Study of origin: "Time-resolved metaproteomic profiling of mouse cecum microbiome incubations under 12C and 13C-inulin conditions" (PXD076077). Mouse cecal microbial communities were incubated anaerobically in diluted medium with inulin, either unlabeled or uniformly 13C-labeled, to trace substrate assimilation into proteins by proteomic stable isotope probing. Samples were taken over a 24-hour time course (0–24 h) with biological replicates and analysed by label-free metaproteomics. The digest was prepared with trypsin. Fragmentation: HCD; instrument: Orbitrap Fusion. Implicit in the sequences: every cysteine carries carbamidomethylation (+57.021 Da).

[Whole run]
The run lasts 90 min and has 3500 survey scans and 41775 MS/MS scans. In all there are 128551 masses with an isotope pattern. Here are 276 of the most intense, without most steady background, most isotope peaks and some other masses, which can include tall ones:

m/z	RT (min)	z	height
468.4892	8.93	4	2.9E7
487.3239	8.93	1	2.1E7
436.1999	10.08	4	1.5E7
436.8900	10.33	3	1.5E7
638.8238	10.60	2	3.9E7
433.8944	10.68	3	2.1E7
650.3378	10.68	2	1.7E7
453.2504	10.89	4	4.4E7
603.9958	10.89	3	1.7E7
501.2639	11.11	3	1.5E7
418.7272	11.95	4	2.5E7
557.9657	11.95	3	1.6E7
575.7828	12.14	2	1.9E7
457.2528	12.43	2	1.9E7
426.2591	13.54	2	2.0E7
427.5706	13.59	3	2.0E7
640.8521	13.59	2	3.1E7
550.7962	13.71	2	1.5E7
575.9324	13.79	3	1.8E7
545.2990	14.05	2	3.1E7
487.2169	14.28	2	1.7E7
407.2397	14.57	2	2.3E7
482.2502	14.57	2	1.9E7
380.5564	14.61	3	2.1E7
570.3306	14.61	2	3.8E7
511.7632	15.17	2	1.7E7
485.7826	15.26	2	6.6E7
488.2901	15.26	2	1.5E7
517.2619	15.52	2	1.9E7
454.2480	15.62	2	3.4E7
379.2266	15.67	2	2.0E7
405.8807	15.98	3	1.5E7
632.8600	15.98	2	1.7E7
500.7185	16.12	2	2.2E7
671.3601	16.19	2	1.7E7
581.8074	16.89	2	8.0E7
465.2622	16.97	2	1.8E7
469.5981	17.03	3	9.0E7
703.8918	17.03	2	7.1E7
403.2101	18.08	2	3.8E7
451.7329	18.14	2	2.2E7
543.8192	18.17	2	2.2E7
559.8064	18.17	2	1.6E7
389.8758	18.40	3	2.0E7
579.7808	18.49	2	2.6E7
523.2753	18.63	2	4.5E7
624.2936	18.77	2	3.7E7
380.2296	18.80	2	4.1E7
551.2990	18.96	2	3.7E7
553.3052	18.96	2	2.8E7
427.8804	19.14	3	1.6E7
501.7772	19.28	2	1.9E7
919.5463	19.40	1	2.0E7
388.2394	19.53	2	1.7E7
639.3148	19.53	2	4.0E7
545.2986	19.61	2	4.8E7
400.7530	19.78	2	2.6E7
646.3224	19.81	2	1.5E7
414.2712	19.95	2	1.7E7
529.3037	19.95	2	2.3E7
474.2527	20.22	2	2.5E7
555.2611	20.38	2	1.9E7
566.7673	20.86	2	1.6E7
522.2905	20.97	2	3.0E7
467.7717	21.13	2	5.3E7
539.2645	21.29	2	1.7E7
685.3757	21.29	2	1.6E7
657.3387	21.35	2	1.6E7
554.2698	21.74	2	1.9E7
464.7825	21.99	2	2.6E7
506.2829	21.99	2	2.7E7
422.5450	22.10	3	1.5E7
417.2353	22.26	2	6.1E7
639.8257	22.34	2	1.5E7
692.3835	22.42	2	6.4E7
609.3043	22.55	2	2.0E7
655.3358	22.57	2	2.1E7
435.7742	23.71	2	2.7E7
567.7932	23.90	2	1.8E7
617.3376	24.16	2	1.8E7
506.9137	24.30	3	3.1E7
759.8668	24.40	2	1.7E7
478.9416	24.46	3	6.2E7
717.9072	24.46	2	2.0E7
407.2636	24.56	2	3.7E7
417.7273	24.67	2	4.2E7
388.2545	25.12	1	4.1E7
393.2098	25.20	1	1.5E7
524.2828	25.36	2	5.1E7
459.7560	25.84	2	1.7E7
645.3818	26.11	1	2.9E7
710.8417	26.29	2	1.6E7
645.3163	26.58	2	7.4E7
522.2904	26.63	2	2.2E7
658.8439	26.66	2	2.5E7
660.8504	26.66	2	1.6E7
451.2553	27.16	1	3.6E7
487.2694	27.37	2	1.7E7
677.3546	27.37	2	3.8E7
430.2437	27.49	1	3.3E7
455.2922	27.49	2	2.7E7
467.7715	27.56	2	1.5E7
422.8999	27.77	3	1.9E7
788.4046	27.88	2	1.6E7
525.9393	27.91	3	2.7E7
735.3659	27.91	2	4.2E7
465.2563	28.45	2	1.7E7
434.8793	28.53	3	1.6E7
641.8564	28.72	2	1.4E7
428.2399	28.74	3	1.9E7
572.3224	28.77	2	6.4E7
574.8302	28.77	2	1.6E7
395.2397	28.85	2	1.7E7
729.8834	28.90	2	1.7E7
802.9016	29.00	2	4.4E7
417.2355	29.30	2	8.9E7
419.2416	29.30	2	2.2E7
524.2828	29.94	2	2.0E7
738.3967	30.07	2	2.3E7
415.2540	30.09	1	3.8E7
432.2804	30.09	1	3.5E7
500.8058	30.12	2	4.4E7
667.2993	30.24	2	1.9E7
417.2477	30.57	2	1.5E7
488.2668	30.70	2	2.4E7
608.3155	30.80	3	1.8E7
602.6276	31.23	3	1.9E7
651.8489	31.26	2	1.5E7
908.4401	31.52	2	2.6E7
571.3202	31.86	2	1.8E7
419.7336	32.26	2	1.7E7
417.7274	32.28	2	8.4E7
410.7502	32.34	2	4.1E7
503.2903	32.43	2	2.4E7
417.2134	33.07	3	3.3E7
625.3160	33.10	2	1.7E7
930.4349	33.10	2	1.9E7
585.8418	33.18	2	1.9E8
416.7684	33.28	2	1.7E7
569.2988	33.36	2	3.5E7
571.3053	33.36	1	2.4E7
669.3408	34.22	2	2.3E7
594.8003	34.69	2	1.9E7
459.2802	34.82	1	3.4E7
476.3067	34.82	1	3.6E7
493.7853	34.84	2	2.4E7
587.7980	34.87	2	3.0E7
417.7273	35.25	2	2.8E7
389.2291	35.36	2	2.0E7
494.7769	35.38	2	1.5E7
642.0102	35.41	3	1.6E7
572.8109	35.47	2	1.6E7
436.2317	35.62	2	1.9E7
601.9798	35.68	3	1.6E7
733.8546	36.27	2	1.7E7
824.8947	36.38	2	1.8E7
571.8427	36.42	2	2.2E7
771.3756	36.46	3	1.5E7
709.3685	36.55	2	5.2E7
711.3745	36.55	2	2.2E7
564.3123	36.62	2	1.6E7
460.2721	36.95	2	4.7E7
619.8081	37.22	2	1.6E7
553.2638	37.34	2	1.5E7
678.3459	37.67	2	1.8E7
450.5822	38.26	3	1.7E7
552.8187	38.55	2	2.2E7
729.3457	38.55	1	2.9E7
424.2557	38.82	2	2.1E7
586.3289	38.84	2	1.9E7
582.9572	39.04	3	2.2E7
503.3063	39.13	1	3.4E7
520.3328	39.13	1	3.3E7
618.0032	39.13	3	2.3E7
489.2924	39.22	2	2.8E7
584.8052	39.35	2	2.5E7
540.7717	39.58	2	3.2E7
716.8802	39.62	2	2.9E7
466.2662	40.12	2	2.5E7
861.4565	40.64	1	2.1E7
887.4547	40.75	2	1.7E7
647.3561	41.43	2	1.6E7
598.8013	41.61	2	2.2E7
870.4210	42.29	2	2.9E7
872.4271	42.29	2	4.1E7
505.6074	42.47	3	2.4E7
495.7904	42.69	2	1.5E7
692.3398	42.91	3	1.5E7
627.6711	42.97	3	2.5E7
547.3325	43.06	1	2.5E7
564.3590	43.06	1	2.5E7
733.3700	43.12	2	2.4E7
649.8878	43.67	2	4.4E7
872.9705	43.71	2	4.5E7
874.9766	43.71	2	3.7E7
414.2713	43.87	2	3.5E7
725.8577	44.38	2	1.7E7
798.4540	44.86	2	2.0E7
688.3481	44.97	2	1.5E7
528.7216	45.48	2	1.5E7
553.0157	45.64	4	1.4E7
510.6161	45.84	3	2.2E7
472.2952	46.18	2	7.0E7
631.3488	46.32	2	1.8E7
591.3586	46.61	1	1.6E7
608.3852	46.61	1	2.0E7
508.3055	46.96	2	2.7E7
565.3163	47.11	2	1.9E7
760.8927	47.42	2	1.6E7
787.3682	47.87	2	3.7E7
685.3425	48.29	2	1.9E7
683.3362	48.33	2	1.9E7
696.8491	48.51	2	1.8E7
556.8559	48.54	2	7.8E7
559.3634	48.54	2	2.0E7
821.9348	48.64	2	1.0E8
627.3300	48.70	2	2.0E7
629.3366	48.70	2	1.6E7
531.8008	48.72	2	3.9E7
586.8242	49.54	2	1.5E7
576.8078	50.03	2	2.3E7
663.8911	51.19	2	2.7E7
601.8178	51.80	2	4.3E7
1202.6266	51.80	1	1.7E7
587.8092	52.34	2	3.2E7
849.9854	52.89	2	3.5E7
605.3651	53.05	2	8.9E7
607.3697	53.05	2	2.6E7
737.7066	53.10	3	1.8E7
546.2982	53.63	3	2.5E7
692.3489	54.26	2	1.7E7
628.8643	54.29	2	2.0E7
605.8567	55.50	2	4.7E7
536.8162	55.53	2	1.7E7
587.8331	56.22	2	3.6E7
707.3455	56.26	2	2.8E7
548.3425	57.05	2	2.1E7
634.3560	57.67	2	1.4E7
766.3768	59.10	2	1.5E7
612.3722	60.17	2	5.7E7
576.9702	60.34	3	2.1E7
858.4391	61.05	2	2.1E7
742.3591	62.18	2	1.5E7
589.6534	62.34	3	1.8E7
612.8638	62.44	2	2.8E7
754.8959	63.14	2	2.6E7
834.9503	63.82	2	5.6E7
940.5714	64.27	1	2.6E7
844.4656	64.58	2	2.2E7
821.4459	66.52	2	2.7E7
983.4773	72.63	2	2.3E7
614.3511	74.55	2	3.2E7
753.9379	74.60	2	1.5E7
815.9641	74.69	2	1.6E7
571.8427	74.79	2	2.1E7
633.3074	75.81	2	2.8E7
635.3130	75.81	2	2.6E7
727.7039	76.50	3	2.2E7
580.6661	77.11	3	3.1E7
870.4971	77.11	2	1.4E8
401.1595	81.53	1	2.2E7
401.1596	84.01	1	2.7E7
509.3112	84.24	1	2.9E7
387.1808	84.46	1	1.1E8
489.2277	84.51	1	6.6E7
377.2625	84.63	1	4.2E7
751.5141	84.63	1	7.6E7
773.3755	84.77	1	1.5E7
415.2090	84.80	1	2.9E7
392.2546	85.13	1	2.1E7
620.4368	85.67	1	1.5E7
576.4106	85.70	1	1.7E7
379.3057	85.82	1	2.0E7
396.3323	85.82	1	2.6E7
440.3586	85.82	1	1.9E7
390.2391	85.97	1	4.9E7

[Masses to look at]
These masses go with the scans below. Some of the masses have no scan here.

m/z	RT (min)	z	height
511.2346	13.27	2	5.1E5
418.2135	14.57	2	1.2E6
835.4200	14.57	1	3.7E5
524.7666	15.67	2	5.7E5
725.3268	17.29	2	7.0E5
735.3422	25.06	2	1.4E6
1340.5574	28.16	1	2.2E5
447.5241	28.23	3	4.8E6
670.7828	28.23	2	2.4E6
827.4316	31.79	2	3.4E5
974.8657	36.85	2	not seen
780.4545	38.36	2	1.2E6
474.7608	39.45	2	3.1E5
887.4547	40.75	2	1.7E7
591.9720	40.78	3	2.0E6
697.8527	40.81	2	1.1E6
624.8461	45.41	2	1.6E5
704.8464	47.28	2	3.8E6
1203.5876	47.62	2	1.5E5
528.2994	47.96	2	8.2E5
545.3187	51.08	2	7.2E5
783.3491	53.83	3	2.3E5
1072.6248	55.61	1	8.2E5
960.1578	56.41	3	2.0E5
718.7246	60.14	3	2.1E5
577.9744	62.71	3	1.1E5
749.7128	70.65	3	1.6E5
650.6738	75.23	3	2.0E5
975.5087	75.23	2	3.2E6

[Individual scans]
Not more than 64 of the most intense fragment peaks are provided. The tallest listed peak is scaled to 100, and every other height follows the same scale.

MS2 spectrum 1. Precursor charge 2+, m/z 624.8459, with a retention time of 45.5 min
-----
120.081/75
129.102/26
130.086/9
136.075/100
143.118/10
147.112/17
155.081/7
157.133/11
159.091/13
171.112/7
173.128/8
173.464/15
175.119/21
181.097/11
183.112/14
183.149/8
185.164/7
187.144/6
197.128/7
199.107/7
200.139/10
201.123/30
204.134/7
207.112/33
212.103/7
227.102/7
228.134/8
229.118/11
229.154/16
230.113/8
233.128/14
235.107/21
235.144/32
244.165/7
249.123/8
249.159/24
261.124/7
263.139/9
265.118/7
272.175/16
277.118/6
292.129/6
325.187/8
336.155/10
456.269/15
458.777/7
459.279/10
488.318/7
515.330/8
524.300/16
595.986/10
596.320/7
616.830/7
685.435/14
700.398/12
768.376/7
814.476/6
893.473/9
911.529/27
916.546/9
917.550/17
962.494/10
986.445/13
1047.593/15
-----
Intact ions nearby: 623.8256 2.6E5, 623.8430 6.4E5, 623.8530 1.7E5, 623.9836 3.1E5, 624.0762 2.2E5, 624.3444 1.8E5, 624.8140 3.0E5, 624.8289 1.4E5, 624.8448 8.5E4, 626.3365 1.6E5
ID: AYTPEGIGLGIR at M+2 [99%]
Interpreted peaks:
136.08 immonium Y
175.12 y1
207.11 a2
228.13 int GIG
235.11 b2
336.16 b3
456.27 y9++
515.33 y5
685.44 y7
814.48 y8
911.53 y9

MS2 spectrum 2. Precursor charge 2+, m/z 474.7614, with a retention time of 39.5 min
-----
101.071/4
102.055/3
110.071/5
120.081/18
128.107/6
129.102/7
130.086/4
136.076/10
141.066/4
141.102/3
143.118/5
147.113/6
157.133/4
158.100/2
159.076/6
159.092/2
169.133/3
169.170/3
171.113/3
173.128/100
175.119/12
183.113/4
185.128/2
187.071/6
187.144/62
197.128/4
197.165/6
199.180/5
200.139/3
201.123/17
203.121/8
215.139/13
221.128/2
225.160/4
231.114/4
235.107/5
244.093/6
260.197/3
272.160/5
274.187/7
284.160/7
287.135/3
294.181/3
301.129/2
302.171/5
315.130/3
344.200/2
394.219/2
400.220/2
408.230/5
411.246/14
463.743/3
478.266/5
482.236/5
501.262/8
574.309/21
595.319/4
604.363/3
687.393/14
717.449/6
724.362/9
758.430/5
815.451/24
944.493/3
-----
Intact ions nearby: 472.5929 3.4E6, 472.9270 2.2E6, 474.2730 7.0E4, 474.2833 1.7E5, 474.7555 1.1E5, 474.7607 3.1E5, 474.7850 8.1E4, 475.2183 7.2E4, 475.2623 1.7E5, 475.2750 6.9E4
ID: none found

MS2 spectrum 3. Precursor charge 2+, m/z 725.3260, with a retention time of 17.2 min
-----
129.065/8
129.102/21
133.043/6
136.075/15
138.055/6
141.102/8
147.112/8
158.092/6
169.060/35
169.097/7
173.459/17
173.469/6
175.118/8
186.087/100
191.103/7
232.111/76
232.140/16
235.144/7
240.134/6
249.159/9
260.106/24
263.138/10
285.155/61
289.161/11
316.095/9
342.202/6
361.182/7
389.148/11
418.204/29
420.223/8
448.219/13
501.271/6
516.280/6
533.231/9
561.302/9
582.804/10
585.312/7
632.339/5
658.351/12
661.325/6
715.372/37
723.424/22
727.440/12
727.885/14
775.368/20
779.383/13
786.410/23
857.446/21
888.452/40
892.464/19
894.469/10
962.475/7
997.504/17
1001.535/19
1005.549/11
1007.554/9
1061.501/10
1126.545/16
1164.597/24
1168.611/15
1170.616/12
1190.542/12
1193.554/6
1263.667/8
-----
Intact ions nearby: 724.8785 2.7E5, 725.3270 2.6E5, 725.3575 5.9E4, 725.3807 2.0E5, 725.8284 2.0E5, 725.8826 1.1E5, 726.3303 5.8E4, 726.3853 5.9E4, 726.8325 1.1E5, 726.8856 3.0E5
ID: CVEGM[+15.9949]AAGPSLEGR [99%]
Interpreted peaks:
133.04 a1
158.09 y1-NH3
175.12 y1
232.11 a2
232.14 y2
260.11 b2
361.18 y3
389.15 b3
420.22 y9-H2O++
561.30 y5
658.35 y6
715.37 y7
786.41 y8
857.45 y9
997.50 y11-CH4SO
1061.50 y11
1126.55 y12-CH4SO
1190.54 y12
Likely also present: GQVYILNKDEGGR [z=2] - b2 186.09, b3 285.16, y3 289.16, y4 418.20, b4 448.22, y5 533.23, y6 661.33, y7 775.37, y8 888.45, y9 1001.54, y10 1164.60, y11 1263.67

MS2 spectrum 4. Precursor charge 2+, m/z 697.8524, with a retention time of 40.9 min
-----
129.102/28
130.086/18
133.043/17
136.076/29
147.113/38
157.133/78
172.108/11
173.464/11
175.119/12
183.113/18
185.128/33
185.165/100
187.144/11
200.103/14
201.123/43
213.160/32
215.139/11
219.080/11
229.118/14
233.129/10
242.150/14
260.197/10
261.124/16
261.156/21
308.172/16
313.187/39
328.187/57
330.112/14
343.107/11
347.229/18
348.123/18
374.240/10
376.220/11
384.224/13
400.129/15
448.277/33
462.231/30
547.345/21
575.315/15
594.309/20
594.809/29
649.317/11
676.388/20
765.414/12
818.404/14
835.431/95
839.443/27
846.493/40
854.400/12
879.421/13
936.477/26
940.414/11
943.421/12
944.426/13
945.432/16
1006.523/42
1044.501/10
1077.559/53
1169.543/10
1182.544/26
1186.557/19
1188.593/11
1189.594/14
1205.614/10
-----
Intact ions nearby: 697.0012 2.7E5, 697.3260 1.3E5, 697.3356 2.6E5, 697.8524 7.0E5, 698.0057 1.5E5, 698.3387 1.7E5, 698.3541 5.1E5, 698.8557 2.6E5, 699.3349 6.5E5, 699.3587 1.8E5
ID: LVDMTPYINNSK [99%]
Interpreted peaks:
129.10 y1-H2O
130.09 y1-NH3
136.08 immonium Y
147.11 y1
185.17 a2
213.16 b2
328.19 b3
330.11 int DMT-H2O
348.12 int DMT
462.23 y4
575.32 y5
818.40 y7-NH3
835.43 y7
936.48 y8
1182.54 y10

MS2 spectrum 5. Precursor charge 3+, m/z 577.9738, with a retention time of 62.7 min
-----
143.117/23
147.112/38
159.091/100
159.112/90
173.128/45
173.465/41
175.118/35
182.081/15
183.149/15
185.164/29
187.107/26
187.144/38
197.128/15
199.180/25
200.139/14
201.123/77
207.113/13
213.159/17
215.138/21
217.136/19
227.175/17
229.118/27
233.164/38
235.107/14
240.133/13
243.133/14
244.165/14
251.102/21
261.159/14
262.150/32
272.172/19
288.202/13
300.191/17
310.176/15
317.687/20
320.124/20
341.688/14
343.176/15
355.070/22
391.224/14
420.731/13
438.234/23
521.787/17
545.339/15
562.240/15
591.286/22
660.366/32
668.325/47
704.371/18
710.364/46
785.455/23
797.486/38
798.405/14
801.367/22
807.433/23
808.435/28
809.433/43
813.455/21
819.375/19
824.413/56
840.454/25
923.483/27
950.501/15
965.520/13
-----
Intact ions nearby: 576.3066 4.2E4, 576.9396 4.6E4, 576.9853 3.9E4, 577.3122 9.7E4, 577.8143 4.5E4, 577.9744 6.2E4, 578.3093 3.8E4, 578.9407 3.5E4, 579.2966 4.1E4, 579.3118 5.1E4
ID: TLIHNMVVGVTEGFSK [99%]
Interpreted peaks:
147.11 y1
187.14 a2
197.13 b2-H2O
215.14 b2
438.23 y4
668.33 y6
710.36 b6
809.43 b7
824.41 y8
923.48 y9
965.52 b9

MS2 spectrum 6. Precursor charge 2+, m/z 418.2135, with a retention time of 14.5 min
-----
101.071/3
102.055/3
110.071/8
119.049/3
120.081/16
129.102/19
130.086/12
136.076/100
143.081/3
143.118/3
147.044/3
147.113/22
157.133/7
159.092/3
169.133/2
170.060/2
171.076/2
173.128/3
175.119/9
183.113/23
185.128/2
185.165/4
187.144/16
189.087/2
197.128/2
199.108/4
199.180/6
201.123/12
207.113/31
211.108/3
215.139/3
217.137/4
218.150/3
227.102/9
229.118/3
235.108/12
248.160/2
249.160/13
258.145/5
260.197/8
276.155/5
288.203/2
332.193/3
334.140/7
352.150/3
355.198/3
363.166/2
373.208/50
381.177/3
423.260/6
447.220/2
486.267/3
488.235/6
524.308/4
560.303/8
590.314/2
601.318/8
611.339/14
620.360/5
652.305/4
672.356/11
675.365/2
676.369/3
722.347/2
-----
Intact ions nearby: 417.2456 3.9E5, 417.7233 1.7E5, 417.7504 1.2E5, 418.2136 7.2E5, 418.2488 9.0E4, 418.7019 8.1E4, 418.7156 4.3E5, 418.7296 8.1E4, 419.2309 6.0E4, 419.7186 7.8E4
ID: YAIDPEK [98%]
Interpreted peaks:
102.06 immonium E
129.10 y1-H2O
130.09 y1-NH3
136.08 immonium Y
147.11 y1
157.13 int AI-CO
185.13 int AI
199.11 int PE-CO
201.12 int ID-CO
207.11 a2
227.10 int PE
229.12 int ID
235.11 b2
258.15 y2-H2O
276.16 y2
355.20 y3-H2O
373.21 y3
488.24 y4
601.32 y5
672.36 y6

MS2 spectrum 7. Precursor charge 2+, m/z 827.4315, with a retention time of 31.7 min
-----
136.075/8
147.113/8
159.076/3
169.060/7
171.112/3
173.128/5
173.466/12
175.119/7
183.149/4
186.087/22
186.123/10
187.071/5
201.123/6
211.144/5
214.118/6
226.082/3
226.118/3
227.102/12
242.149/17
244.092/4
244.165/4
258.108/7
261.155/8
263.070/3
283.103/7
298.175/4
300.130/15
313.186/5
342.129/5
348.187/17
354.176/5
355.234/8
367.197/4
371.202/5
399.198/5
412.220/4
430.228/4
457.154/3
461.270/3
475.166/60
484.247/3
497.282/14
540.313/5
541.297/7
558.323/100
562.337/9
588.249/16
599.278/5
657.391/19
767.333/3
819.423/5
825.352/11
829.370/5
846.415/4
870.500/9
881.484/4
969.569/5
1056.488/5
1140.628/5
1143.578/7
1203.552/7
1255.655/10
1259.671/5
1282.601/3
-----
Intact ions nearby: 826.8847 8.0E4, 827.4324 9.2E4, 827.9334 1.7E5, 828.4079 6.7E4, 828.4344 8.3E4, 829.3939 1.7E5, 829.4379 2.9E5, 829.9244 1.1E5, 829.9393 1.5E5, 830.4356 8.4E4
ID: GQNVDGNVNVVPLSNK [99%]
Interpreted peaks:
147.11 y1
169.06 b2-NH3
173.13 int LS-CO
183.15 int PL-CO
186.09 b2
186.12 int NV-CO
201.12 int LS
211.14 int PL
214.12 int NV
261.16 y2
283.10 b3-NH3
298.18 int PLS
300.13 b3
313.19 int VNV
348.19 y3
371.20 a4
399.20 b4
412.22 int PLSN
461.27 y4
540.31 y5-H2O
541.30 y5-NH3
558.32 y5
657.39 y6
767.33 b8-NH3
870.50 y8
969.57 y9
1140.63 y11
1255.66 y12

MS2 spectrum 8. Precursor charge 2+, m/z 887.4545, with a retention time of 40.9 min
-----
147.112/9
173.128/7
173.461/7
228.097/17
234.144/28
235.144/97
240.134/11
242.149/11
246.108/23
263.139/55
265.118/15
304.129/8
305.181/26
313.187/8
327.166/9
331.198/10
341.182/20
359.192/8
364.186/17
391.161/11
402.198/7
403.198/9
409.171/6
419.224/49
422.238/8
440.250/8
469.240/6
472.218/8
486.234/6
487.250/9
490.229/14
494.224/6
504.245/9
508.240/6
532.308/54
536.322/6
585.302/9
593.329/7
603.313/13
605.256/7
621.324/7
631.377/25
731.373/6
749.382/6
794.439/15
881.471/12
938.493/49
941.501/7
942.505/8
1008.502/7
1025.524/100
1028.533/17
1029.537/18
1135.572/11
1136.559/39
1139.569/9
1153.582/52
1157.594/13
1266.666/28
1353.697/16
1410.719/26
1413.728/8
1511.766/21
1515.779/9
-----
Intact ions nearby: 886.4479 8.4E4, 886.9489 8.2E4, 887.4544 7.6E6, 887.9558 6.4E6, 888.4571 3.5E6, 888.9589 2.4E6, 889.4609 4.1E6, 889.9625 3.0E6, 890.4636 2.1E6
ID: VYTGSLQSGSYVLNASK [99%]
Interpreted peaks:
147.11 y1
228.10 int TGS-H2O
234.14 y2
235.14 a2
242.15 int LQ
246.11 int TGS
263.14 b2
265.12 int YT
305.18 y3
359.19 int TGSL
364.19 b3
402.20 y4-NH3
403.20 b4-H2O
409.17 int YTGS
419.22 y4
490.23 b5-H2O
508.24 b5
532.31 y5
593.33 a6
603.31 b6-H2O
621.32 b6
631.38 y6
731.37 b7-H2O
749.38 b7
794.44 y7
881.47 y8
938.49 y9
1008.50 y10-NH3
1025.52 y10
1135.57 y11-H2O
1136.56 y11-NH3
1153.58 y11
1266.67 y12
1353.70 y13
1410.72 y14
1511.77 y15

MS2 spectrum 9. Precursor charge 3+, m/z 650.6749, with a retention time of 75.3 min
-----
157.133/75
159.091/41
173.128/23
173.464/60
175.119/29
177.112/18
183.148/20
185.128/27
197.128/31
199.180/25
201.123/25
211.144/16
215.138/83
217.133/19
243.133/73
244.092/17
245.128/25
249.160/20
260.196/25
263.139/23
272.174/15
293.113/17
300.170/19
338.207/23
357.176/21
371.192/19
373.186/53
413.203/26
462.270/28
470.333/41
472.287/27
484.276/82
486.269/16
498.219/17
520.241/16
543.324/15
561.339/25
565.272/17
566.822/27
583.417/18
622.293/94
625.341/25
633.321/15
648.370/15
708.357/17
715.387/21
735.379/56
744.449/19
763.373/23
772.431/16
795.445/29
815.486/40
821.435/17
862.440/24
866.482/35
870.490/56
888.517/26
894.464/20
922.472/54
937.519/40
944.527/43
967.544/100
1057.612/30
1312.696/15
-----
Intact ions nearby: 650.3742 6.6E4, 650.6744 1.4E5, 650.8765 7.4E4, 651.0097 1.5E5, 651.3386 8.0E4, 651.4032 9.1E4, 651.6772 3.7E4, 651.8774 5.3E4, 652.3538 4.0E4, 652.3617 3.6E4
ID: ELLSTYEFPGDDIPIIK [90%]
Interpreted peaks:
215.14 a2
243.13 b2
260.20 y2
338.21 b3-H2O
470.33 y4
484.28 y9++
498.22 int PGDDI
583.42 y5
870.49 y8
967.54 y9

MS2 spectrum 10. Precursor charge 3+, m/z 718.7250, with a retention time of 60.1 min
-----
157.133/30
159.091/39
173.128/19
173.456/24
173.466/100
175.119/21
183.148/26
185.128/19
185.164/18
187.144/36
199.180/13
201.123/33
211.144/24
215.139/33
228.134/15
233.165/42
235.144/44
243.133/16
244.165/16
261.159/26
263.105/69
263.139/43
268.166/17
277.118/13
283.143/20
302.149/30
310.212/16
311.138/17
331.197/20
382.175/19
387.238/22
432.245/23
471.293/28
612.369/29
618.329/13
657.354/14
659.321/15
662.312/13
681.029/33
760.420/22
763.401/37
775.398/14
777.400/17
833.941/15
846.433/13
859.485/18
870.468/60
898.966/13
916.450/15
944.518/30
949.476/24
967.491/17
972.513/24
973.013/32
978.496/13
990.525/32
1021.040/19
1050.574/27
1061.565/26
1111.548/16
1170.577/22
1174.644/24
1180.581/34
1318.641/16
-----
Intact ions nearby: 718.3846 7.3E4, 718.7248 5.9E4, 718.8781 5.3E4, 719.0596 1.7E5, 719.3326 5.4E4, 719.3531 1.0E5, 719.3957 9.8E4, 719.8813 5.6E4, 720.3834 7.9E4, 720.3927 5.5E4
ID: unidentified

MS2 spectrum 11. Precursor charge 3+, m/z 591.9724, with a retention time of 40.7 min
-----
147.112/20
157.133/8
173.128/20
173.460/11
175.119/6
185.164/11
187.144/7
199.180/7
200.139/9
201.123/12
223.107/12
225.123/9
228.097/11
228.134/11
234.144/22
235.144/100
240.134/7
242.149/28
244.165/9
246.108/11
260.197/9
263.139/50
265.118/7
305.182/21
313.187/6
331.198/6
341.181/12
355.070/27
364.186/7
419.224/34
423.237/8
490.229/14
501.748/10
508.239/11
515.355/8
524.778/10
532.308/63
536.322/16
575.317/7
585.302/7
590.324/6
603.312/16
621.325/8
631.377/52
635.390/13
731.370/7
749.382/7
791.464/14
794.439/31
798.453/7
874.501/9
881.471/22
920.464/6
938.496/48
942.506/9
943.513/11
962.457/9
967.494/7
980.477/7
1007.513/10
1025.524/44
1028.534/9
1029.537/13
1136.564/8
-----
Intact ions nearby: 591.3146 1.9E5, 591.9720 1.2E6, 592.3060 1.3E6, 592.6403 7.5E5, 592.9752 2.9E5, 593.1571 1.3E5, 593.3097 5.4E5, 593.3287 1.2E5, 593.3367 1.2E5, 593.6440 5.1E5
Same neutral mass as scan 8, at another charge and at about the same time. Shared peaks include scan 8's y3, y4, y5, y6, y7, y8, y9 and y10.
ID: VYTGSLQSGSYVLNASK [99%]
Interpreted peaks:
147.11 y1
173.13 int SL-CO
200.14 int LN-CO
201.12 int SL
228.10 int TGS-H2O
228.13 int LN
234.14 y2
235.14 a2
242.15 int LQ
246.11 int TGS
263.14 b2
265.12 int YT
305.18 y3
364.19 b3
419.22 y4
490.23 b5-H2O
508.24 b5
532.31 y5
603.31 b6-H2O
621.33 b6
631.38 y6
731.37 b7-H2O
749.38 b7
794.44 y7
881.47 y8
938.50 y9
962.46 b10-H2O
1007.51 y10-H2O
1025.52 y10
1136.56 y11-NH3

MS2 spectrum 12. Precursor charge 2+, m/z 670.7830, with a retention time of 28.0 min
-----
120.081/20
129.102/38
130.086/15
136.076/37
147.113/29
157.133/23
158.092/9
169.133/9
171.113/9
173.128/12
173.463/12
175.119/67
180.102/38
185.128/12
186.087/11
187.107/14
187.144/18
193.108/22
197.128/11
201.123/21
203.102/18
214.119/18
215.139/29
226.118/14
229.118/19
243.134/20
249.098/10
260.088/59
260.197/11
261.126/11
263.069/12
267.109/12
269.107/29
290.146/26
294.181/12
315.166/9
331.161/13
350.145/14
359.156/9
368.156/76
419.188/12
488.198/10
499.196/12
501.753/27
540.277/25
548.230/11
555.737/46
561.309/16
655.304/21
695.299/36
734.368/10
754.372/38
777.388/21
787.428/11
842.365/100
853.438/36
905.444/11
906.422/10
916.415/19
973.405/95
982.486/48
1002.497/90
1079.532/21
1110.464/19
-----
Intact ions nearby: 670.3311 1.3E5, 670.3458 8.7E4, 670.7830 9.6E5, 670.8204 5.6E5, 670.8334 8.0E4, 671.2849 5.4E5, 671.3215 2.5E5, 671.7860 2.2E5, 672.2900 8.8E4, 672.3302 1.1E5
ID: TEHMFFEEDR [99%]
Interpreted peaks:
120.08 immonium F
158.09 y1-NH3
175.12 y1
203.10 a2
290.15 y2
350.15 b3-H2O
368.16 b3
419.19 y3
499.20 b4
548.23 y4
555.74 y8++
695.30 y5
842.37 y6
973.41 y7
1110.46 y8

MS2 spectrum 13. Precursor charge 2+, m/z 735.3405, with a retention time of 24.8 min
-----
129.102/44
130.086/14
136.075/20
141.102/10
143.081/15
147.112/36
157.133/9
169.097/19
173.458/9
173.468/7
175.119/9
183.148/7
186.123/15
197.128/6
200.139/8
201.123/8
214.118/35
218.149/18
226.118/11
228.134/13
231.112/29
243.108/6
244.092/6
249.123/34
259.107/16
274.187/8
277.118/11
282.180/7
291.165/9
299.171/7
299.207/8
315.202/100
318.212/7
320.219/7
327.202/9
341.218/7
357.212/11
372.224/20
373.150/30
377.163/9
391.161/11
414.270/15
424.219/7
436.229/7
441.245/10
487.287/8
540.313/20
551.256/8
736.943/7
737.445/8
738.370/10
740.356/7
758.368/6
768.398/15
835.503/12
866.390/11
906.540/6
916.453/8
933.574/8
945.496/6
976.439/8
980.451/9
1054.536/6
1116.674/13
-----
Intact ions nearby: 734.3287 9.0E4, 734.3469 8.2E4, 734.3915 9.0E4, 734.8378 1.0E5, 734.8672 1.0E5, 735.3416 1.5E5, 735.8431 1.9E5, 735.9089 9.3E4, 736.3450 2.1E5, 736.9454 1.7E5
ID: EFDVDNM[+15.9949]GEVPAK at M+3 [90%]
Interpreted peaks:
129.10 y1-H2O
130.09 y1-NH3
147.11 y1
200.14 y2-H2O
201.12 y2-NH3
218.15 y2
249.12 a2
259.11 b2-H2O
277.12 b2
315.20 y3
414.27 y4
976.44 y9

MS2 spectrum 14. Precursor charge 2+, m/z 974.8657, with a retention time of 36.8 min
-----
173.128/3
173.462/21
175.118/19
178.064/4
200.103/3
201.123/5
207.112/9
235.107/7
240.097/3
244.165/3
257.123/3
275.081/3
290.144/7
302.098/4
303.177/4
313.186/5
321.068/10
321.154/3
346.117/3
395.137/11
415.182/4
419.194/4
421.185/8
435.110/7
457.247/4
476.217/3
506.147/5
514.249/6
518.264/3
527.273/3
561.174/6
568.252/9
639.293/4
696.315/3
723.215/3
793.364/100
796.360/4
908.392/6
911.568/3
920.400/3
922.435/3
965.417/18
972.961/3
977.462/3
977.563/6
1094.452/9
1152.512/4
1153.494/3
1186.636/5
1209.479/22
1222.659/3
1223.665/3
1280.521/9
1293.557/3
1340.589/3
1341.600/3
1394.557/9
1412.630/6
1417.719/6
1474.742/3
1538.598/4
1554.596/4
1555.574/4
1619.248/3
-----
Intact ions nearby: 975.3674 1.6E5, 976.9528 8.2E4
ID: YACCNADEGDPGAFMDR [99%]
Interpreted peaks:
175.12 y1
207.11 a2
235.11 b2
275.08 int CN
290.14 y2
302.10 int DEG
321.07 int CC
346.12 int CNA
395.14 b3
421.19 y3
435.11 int CCN
506.15 int ACCN
568.25 y4
639.29 y5
696.32 y6
723.22 b6-NH3
793.36 y7
908.39 y8
965.42 y9
1094.45 y10
1209.48 y11
1280.52 y12
1394.56 y13
1554.60 y14

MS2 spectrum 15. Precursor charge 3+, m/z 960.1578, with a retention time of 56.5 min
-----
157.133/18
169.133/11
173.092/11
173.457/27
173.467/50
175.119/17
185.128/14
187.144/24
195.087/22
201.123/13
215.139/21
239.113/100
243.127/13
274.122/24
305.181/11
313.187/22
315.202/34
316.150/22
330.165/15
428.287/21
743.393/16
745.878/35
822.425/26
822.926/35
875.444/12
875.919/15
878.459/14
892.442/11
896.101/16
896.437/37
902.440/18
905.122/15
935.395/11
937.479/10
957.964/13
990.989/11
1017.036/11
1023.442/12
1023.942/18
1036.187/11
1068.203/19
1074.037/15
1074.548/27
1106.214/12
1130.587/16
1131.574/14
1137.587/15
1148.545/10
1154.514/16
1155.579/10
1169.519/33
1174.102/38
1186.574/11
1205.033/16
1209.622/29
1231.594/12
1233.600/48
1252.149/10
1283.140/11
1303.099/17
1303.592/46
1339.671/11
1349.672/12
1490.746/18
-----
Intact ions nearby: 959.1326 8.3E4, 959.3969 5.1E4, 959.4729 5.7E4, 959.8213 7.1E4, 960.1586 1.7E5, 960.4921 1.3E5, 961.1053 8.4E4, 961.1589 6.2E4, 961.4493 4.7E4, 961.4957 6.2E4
ID: ALQM[+15.9949]ASIDSQRPQQAVFNYGIDLPAK at M+1 [90%]
Interpreted peaks:
157.13 a2
185.13 b2
201.12 y2-NH3
313.19 b3
315.20 y3
316.15 int SID
428.29 y4
822.43 y15-NH3++
822.93 y15-NH3++ isotope
1074.04 y19++
1074.55 y19++ isotope
1130.59 y20++
1137.59 y10
1174.10 y21++
1209.62 y22++
1283.14 y23++

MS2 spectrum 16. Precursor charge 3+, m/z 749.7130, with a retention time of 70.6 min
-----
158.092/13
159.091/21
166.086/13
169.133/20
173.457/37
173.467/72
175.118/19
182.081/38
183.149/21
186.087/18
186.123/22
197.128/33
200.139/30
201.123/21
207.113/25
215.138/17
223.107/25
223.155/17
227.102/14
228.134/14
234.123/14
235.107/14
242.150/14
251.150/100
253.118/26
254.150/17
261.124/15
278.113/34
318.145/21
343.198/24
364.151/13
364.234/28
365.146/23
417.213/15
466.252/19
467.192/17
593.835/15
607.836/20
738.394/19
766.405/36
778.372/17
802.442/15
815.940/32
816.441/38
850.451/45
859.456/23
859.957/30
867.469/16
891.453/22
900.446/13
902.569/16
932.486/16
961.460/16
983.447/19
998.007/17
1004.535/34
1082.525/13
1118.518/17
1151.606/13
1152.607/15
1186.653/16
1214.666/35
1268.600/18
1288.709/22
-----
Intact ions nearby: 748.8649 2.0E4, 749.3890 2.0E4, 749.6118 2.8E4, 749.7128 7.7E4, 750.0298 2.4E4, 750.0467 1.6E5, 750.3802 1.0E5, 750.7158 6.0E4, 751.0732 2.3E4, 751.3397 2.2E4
ID: LHLFENIHPIPYGVSYNAY [99%]
Interpreted peaks:
182.08 y1
223.16 a2
235.11 y2-H2O
251.15 b2
253.12 y2
318.15 int PYG
364.23 b3
365.15 int SYN
417.21 int PYGV
607.84 b10++
766.41 b13++
815.94 b14++
816.44 b14++ isotope
850.45 b7-NH3
859.46 b15++
859.96 b15++ isotope
867.47 b7
998.01 b17++
1004.54 b8
1214.67 b10

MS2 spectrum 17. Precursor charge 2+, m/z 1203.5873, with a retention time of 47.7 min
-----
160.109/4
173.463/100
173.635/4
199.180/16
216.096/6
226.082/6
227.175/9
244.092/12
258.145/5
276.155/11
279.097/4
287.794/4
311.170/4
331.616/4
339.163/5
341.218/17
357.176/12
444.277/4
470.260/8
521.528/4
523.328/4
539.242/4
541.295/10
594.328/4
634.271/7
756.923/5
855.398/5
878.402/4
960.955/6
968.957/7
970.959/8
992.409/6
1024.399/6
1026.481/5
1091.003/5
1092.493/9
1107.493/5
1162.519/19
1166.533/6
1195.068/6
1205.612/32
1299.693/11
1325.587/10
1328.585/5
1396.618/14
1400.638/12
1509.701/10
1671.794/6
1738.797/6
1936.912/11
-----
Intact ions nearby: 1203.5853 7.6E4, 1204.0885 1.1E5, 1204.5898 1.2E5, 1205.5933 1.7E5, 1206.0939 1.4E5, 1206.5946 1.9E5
ID: IINEPTASALAYGLDKDENDEK [99%]
Interpreted peaks:
199.18 a2
227.18 b2
258.15 y2-H2O
276.16 y2
339.16 int INE-H2O
341.22 b3
357.18 int INE
470.26 b4
541.30 int PTASAL
634.27 y5
968.96 y18++
992.41 y8
1162.52 y10
1195.07 precursor-NH3++
1325.59 y11
1396.62 y12
1509.70 y13
1738.80 y16
1936.91 y18

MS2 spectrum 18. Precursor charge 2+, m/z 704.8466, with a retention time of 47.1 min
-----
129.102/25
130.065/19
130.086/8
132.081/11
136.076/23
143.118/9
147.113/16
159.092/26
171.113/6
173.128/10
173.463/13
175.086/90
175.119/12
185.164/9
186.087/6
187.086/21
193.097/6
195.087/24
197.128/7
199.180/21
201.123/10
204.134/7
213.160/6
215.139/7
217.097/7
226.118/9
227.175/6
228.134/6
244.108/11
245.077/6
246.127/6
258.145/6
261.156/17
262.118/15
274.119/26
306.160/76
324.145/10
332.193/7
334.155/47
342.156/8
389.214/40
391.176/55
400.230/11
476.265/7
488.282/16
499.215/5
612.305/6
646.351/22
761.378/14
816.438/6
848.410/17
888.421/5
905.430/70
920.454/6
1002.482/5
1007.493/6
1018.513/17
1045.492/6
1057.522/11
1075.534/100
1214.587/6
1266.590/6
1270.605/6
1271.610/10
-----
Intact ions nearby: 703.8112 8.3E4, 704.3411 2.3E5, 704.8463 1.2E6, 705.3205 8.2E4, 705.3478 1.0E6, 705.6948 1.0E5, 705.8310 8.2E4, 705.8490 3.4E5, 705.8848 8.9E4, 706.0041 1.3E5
ID: FWGLGSDGTVGANK [99%]
Interpreted peaks:
129.10 y1-H2O
130.09 y1-NH3
143.12 int GL-CO
147.11 y1
159.09 immonium W
171.11 int GL
173.13 int TV-CO
186.09 int AN
201.12 int TV
228.13 int GLG
244.11 int WG
258.15 int LGS
261.16 y2
306.16 a2
332.19 y3
334.16 b2
389.21 y4
391.18 b3
488.28 y5
646.35 y7
761.38 y8
848.41 y9
905.43 y10
1018.51 y11
1057.52 y12-H2O
1075.53 y12

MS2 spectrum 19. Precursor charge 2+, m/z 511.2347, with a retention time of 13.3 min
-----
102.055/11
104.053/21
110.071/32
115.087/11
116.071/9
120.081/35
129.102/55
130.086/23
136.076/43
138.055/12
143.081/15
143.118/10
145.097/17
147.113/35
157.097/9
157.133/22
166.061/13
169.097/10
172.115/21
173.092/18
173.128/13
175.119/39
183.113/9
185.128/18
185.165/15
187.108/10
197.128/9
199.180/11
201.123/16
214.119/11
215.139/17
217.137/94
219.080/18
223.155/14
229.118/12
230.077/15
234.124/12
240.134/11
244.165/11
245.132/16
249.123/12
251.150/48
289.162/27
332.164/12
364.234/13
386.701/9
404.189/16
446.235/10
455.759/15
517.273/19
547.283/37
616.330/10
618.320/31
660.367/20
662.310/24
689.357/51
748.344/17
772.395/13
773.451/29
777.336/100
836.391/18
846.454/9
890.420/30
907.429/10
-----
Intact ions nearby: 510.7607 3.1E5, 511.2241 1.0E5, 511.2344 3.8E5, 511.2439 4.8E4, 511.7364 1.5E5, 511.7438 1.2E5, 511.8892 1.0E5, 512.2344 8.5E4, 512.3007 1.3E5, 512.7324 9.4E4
ID: MLDDTAAER [99%]
Interpreted peaks:
102.06 immonium E
104.05 immonium M
175.12 y1
217.14 a2
245.13 b2
332.16 a3
446.24 y4
547.28 y5
662.31 y6
777.34 y7
890.42 y8

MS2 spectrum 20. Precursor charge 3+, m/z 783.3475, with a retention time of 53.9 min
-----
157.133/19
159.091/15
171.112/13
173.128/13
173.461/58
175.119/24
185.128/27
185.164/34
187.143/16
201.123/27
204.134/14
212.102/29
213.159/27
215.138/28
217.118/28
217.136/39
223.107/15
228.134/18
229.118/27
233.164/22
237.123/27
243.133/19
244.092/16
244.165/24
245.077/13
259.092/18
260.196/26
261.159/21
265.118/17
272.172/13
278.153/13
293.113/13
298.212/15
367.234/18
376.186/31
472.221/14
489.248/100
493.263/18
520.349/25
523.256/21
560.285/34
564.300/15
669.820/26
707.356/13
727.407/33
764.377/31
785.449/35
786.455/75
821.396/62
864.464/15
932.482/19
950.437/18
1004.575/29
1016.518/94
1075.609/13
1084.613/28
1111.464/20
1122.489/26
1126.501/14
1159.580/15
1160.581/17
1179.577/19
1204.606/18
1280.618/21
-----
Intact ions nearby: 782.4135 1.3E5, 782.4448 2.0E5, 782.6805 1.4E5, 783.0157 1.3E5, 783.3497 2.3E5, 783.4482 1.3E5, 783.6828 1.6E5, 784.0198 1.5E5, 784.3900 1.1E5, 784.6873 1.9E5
ID: VLEDM[+15.9949]GYETGLGDEGGFAPNMK at M+2 [90%]
Interpreted peaks:
185.16 a2
213.16 b2
228.13 int GLG
244.09 int EGG
278.15 y2
472.22 y4-NH3
489.25 y4
560.29 y5
707.36 y6
764.38 y7
821.40 y8
950.44 y9
1111.46 b10
1122.49 y11

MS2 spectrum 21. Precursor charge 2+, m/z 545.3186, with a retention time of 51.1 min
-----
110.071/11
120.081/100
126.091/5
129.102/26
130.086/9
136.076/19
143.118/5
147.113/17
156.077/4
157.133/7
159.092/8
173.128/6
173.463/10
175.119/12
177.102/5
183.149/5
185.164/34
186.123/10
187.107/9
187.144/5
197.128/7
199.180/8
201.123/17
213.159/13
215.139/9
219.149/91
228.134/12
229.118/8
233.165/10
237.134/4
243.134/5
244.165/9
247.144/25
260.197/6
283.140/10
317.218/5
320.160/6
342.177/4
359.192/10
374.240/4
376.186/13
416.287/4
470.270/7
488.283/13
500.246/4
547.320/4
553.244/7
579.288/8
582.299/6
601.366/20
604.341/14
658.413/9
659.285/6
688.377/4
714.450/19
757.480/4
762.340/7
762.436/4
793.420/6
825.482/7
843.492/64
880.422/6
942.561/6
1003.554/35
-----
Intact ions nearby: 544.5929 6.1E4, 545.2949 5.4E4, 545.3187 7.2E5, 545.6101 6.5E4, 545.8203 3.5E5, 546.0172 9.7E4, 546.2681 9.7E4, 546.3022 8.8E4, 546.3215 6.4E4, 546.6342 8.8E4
ID: FDIIINLNK [95%]
Interpreted peaks:
120.08 immonium F
129.10 y1-H2O
130.09 y1-NH3
147.11 y1
342.18 int NLN
374.24 y3
376.19 b3
470.27 y4-H2O
488.28 y4
601.37 y5
714.45 y6
942.56 y8

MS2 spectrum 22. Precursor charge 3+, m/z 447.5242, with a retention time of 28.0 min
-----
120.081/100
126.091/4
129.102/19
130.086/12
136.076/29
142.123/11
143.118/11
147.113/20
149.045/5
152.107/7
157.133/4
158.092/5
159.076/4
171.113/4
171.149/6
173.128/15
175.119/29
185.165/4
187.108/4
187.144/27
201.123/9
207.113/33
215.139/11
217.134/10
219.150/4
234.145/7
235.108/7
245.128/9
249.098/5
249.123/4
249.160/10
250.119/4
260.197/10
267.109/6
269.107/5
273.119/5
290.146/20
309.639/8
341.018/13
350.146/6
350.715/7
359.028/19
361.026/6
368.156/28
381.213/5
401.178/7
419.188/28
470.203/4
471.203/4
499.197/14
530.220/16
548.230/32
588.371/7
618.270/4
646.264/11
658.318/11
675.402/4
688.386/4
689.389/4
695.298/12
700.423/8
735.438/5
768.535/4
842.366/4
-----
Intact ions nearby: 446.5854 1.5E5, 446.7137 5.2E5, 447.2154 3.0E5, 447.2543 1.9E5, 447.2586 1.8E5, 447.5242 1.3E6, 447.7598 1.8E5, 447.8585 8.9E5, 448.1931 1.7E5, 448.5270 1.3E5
The same neutral mass as scan 12, at another charge and at about the same time. Shared peaks include scan 12's b3, b4, y1, y2, y3, y4, y5 and y6.
ID: TEHMFFEEDR [99%]
Interpreted peaks:
120.08 immonium F
158.09 y1-NH3
175.12 y1
249.10 int EH-H2O
267.11 int EH
269.11 int HM
273.12 y2-NH3
290.15 y2
350.15 b3-H2O
368.16 b3
401.18 y3-H2O
419.19 y3
471.20 a4
499.20 b4
530.22 y4-H2O
548.23 y4
618.27 a5
646.26 b5
695.30 y5
842.37 y6

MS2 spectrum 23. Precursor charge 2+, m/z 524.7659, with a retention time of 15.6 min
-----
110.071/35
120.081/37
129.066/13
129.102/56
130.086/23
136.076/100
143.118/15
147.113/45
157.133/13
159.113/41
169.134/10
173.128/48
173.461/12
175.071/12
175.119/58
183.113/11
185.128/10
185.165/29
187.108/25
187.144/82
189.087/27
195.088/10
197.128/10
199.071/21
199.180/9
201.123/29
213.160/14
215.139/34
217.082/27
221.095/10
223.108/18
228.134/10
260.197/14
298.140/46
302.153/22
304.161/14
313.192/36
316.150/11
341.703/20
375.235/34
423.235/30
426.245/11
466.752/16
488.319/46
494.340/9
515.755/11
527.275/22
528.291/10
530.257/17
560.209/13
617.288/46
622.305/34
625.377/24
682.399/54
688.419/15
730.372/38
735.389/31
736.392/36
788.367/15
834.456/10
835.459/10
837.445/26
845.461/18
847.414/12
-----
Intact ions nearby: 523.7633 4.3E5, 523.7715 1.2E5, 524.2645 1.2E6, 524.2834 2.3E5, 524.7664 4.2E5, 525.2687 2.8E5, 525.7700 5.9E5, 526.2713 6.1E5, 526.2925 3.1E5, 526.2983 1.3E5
ID: DTVISPEER at M+3 [99%]
Interpreted peaks:
175.12 y1
189.09 a2
199.07 b2-H2O
217.08 b2
298.14 b3-H2O
304.16 y2
316.15 b3
530.26 y4
617.29 y5
730.37 y6

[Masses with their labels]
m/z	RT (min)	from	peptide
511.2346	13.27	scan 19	MLDDTAAER
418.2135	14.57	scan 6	YAIDPEK
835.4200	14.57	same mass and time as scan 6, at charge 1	YAIDPEK
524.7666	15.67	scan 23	DTVISPEER at M+3
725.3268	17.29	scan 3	CVEGM[+15.9949]AAGPSLEGR
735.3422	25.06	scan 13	EFDVDNM[+15.9949]GEVPAK at M+3
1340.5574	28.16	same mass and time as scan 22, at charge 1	TEHMFFEEDR
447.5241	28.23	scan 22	TEHMFFEEDR
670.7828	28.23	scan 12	TEHMFFEEDR
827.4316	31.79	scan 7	GQNVDGNVNVVPLSNK
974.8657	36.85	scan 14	YACCNADEGDPGAFMDR
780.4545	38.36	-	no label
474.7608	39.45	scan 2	no label
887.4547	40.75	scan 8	VYTGSLQSGSYVLNASK
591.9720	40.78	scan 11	VYTGSLQSGSYVLNASK
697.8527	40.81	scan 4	LVDMTPYINNSK
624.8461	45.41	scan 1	AYTPEGIGLGIR at M+2
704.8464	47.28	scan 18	FWGLGSDGTVGANK
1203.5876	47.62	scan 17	IINEPTASALAYGLDKDENDEK
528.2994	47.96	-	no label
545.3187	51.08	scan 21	FDIIINLNK
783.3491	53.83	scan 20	VLEDM[+15.9949]GYETGLGDEGGFAPNMK at M+2
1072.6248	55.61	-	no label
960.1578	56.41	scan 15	ALQM[+15.9949]ASIDSQRPQQAVFNYGIDLPAK at M+1
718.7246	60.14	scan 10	no label
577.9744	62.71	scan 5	TLIHNMVVGVTEGFSK
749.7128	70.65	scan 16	LHLFENIHPIPYGVSYNAY
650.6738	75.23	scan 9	ELLSTYEFPGDDIPIIK
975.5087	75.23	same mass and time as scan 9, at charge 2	ELLSTYEFPGDDIPIIK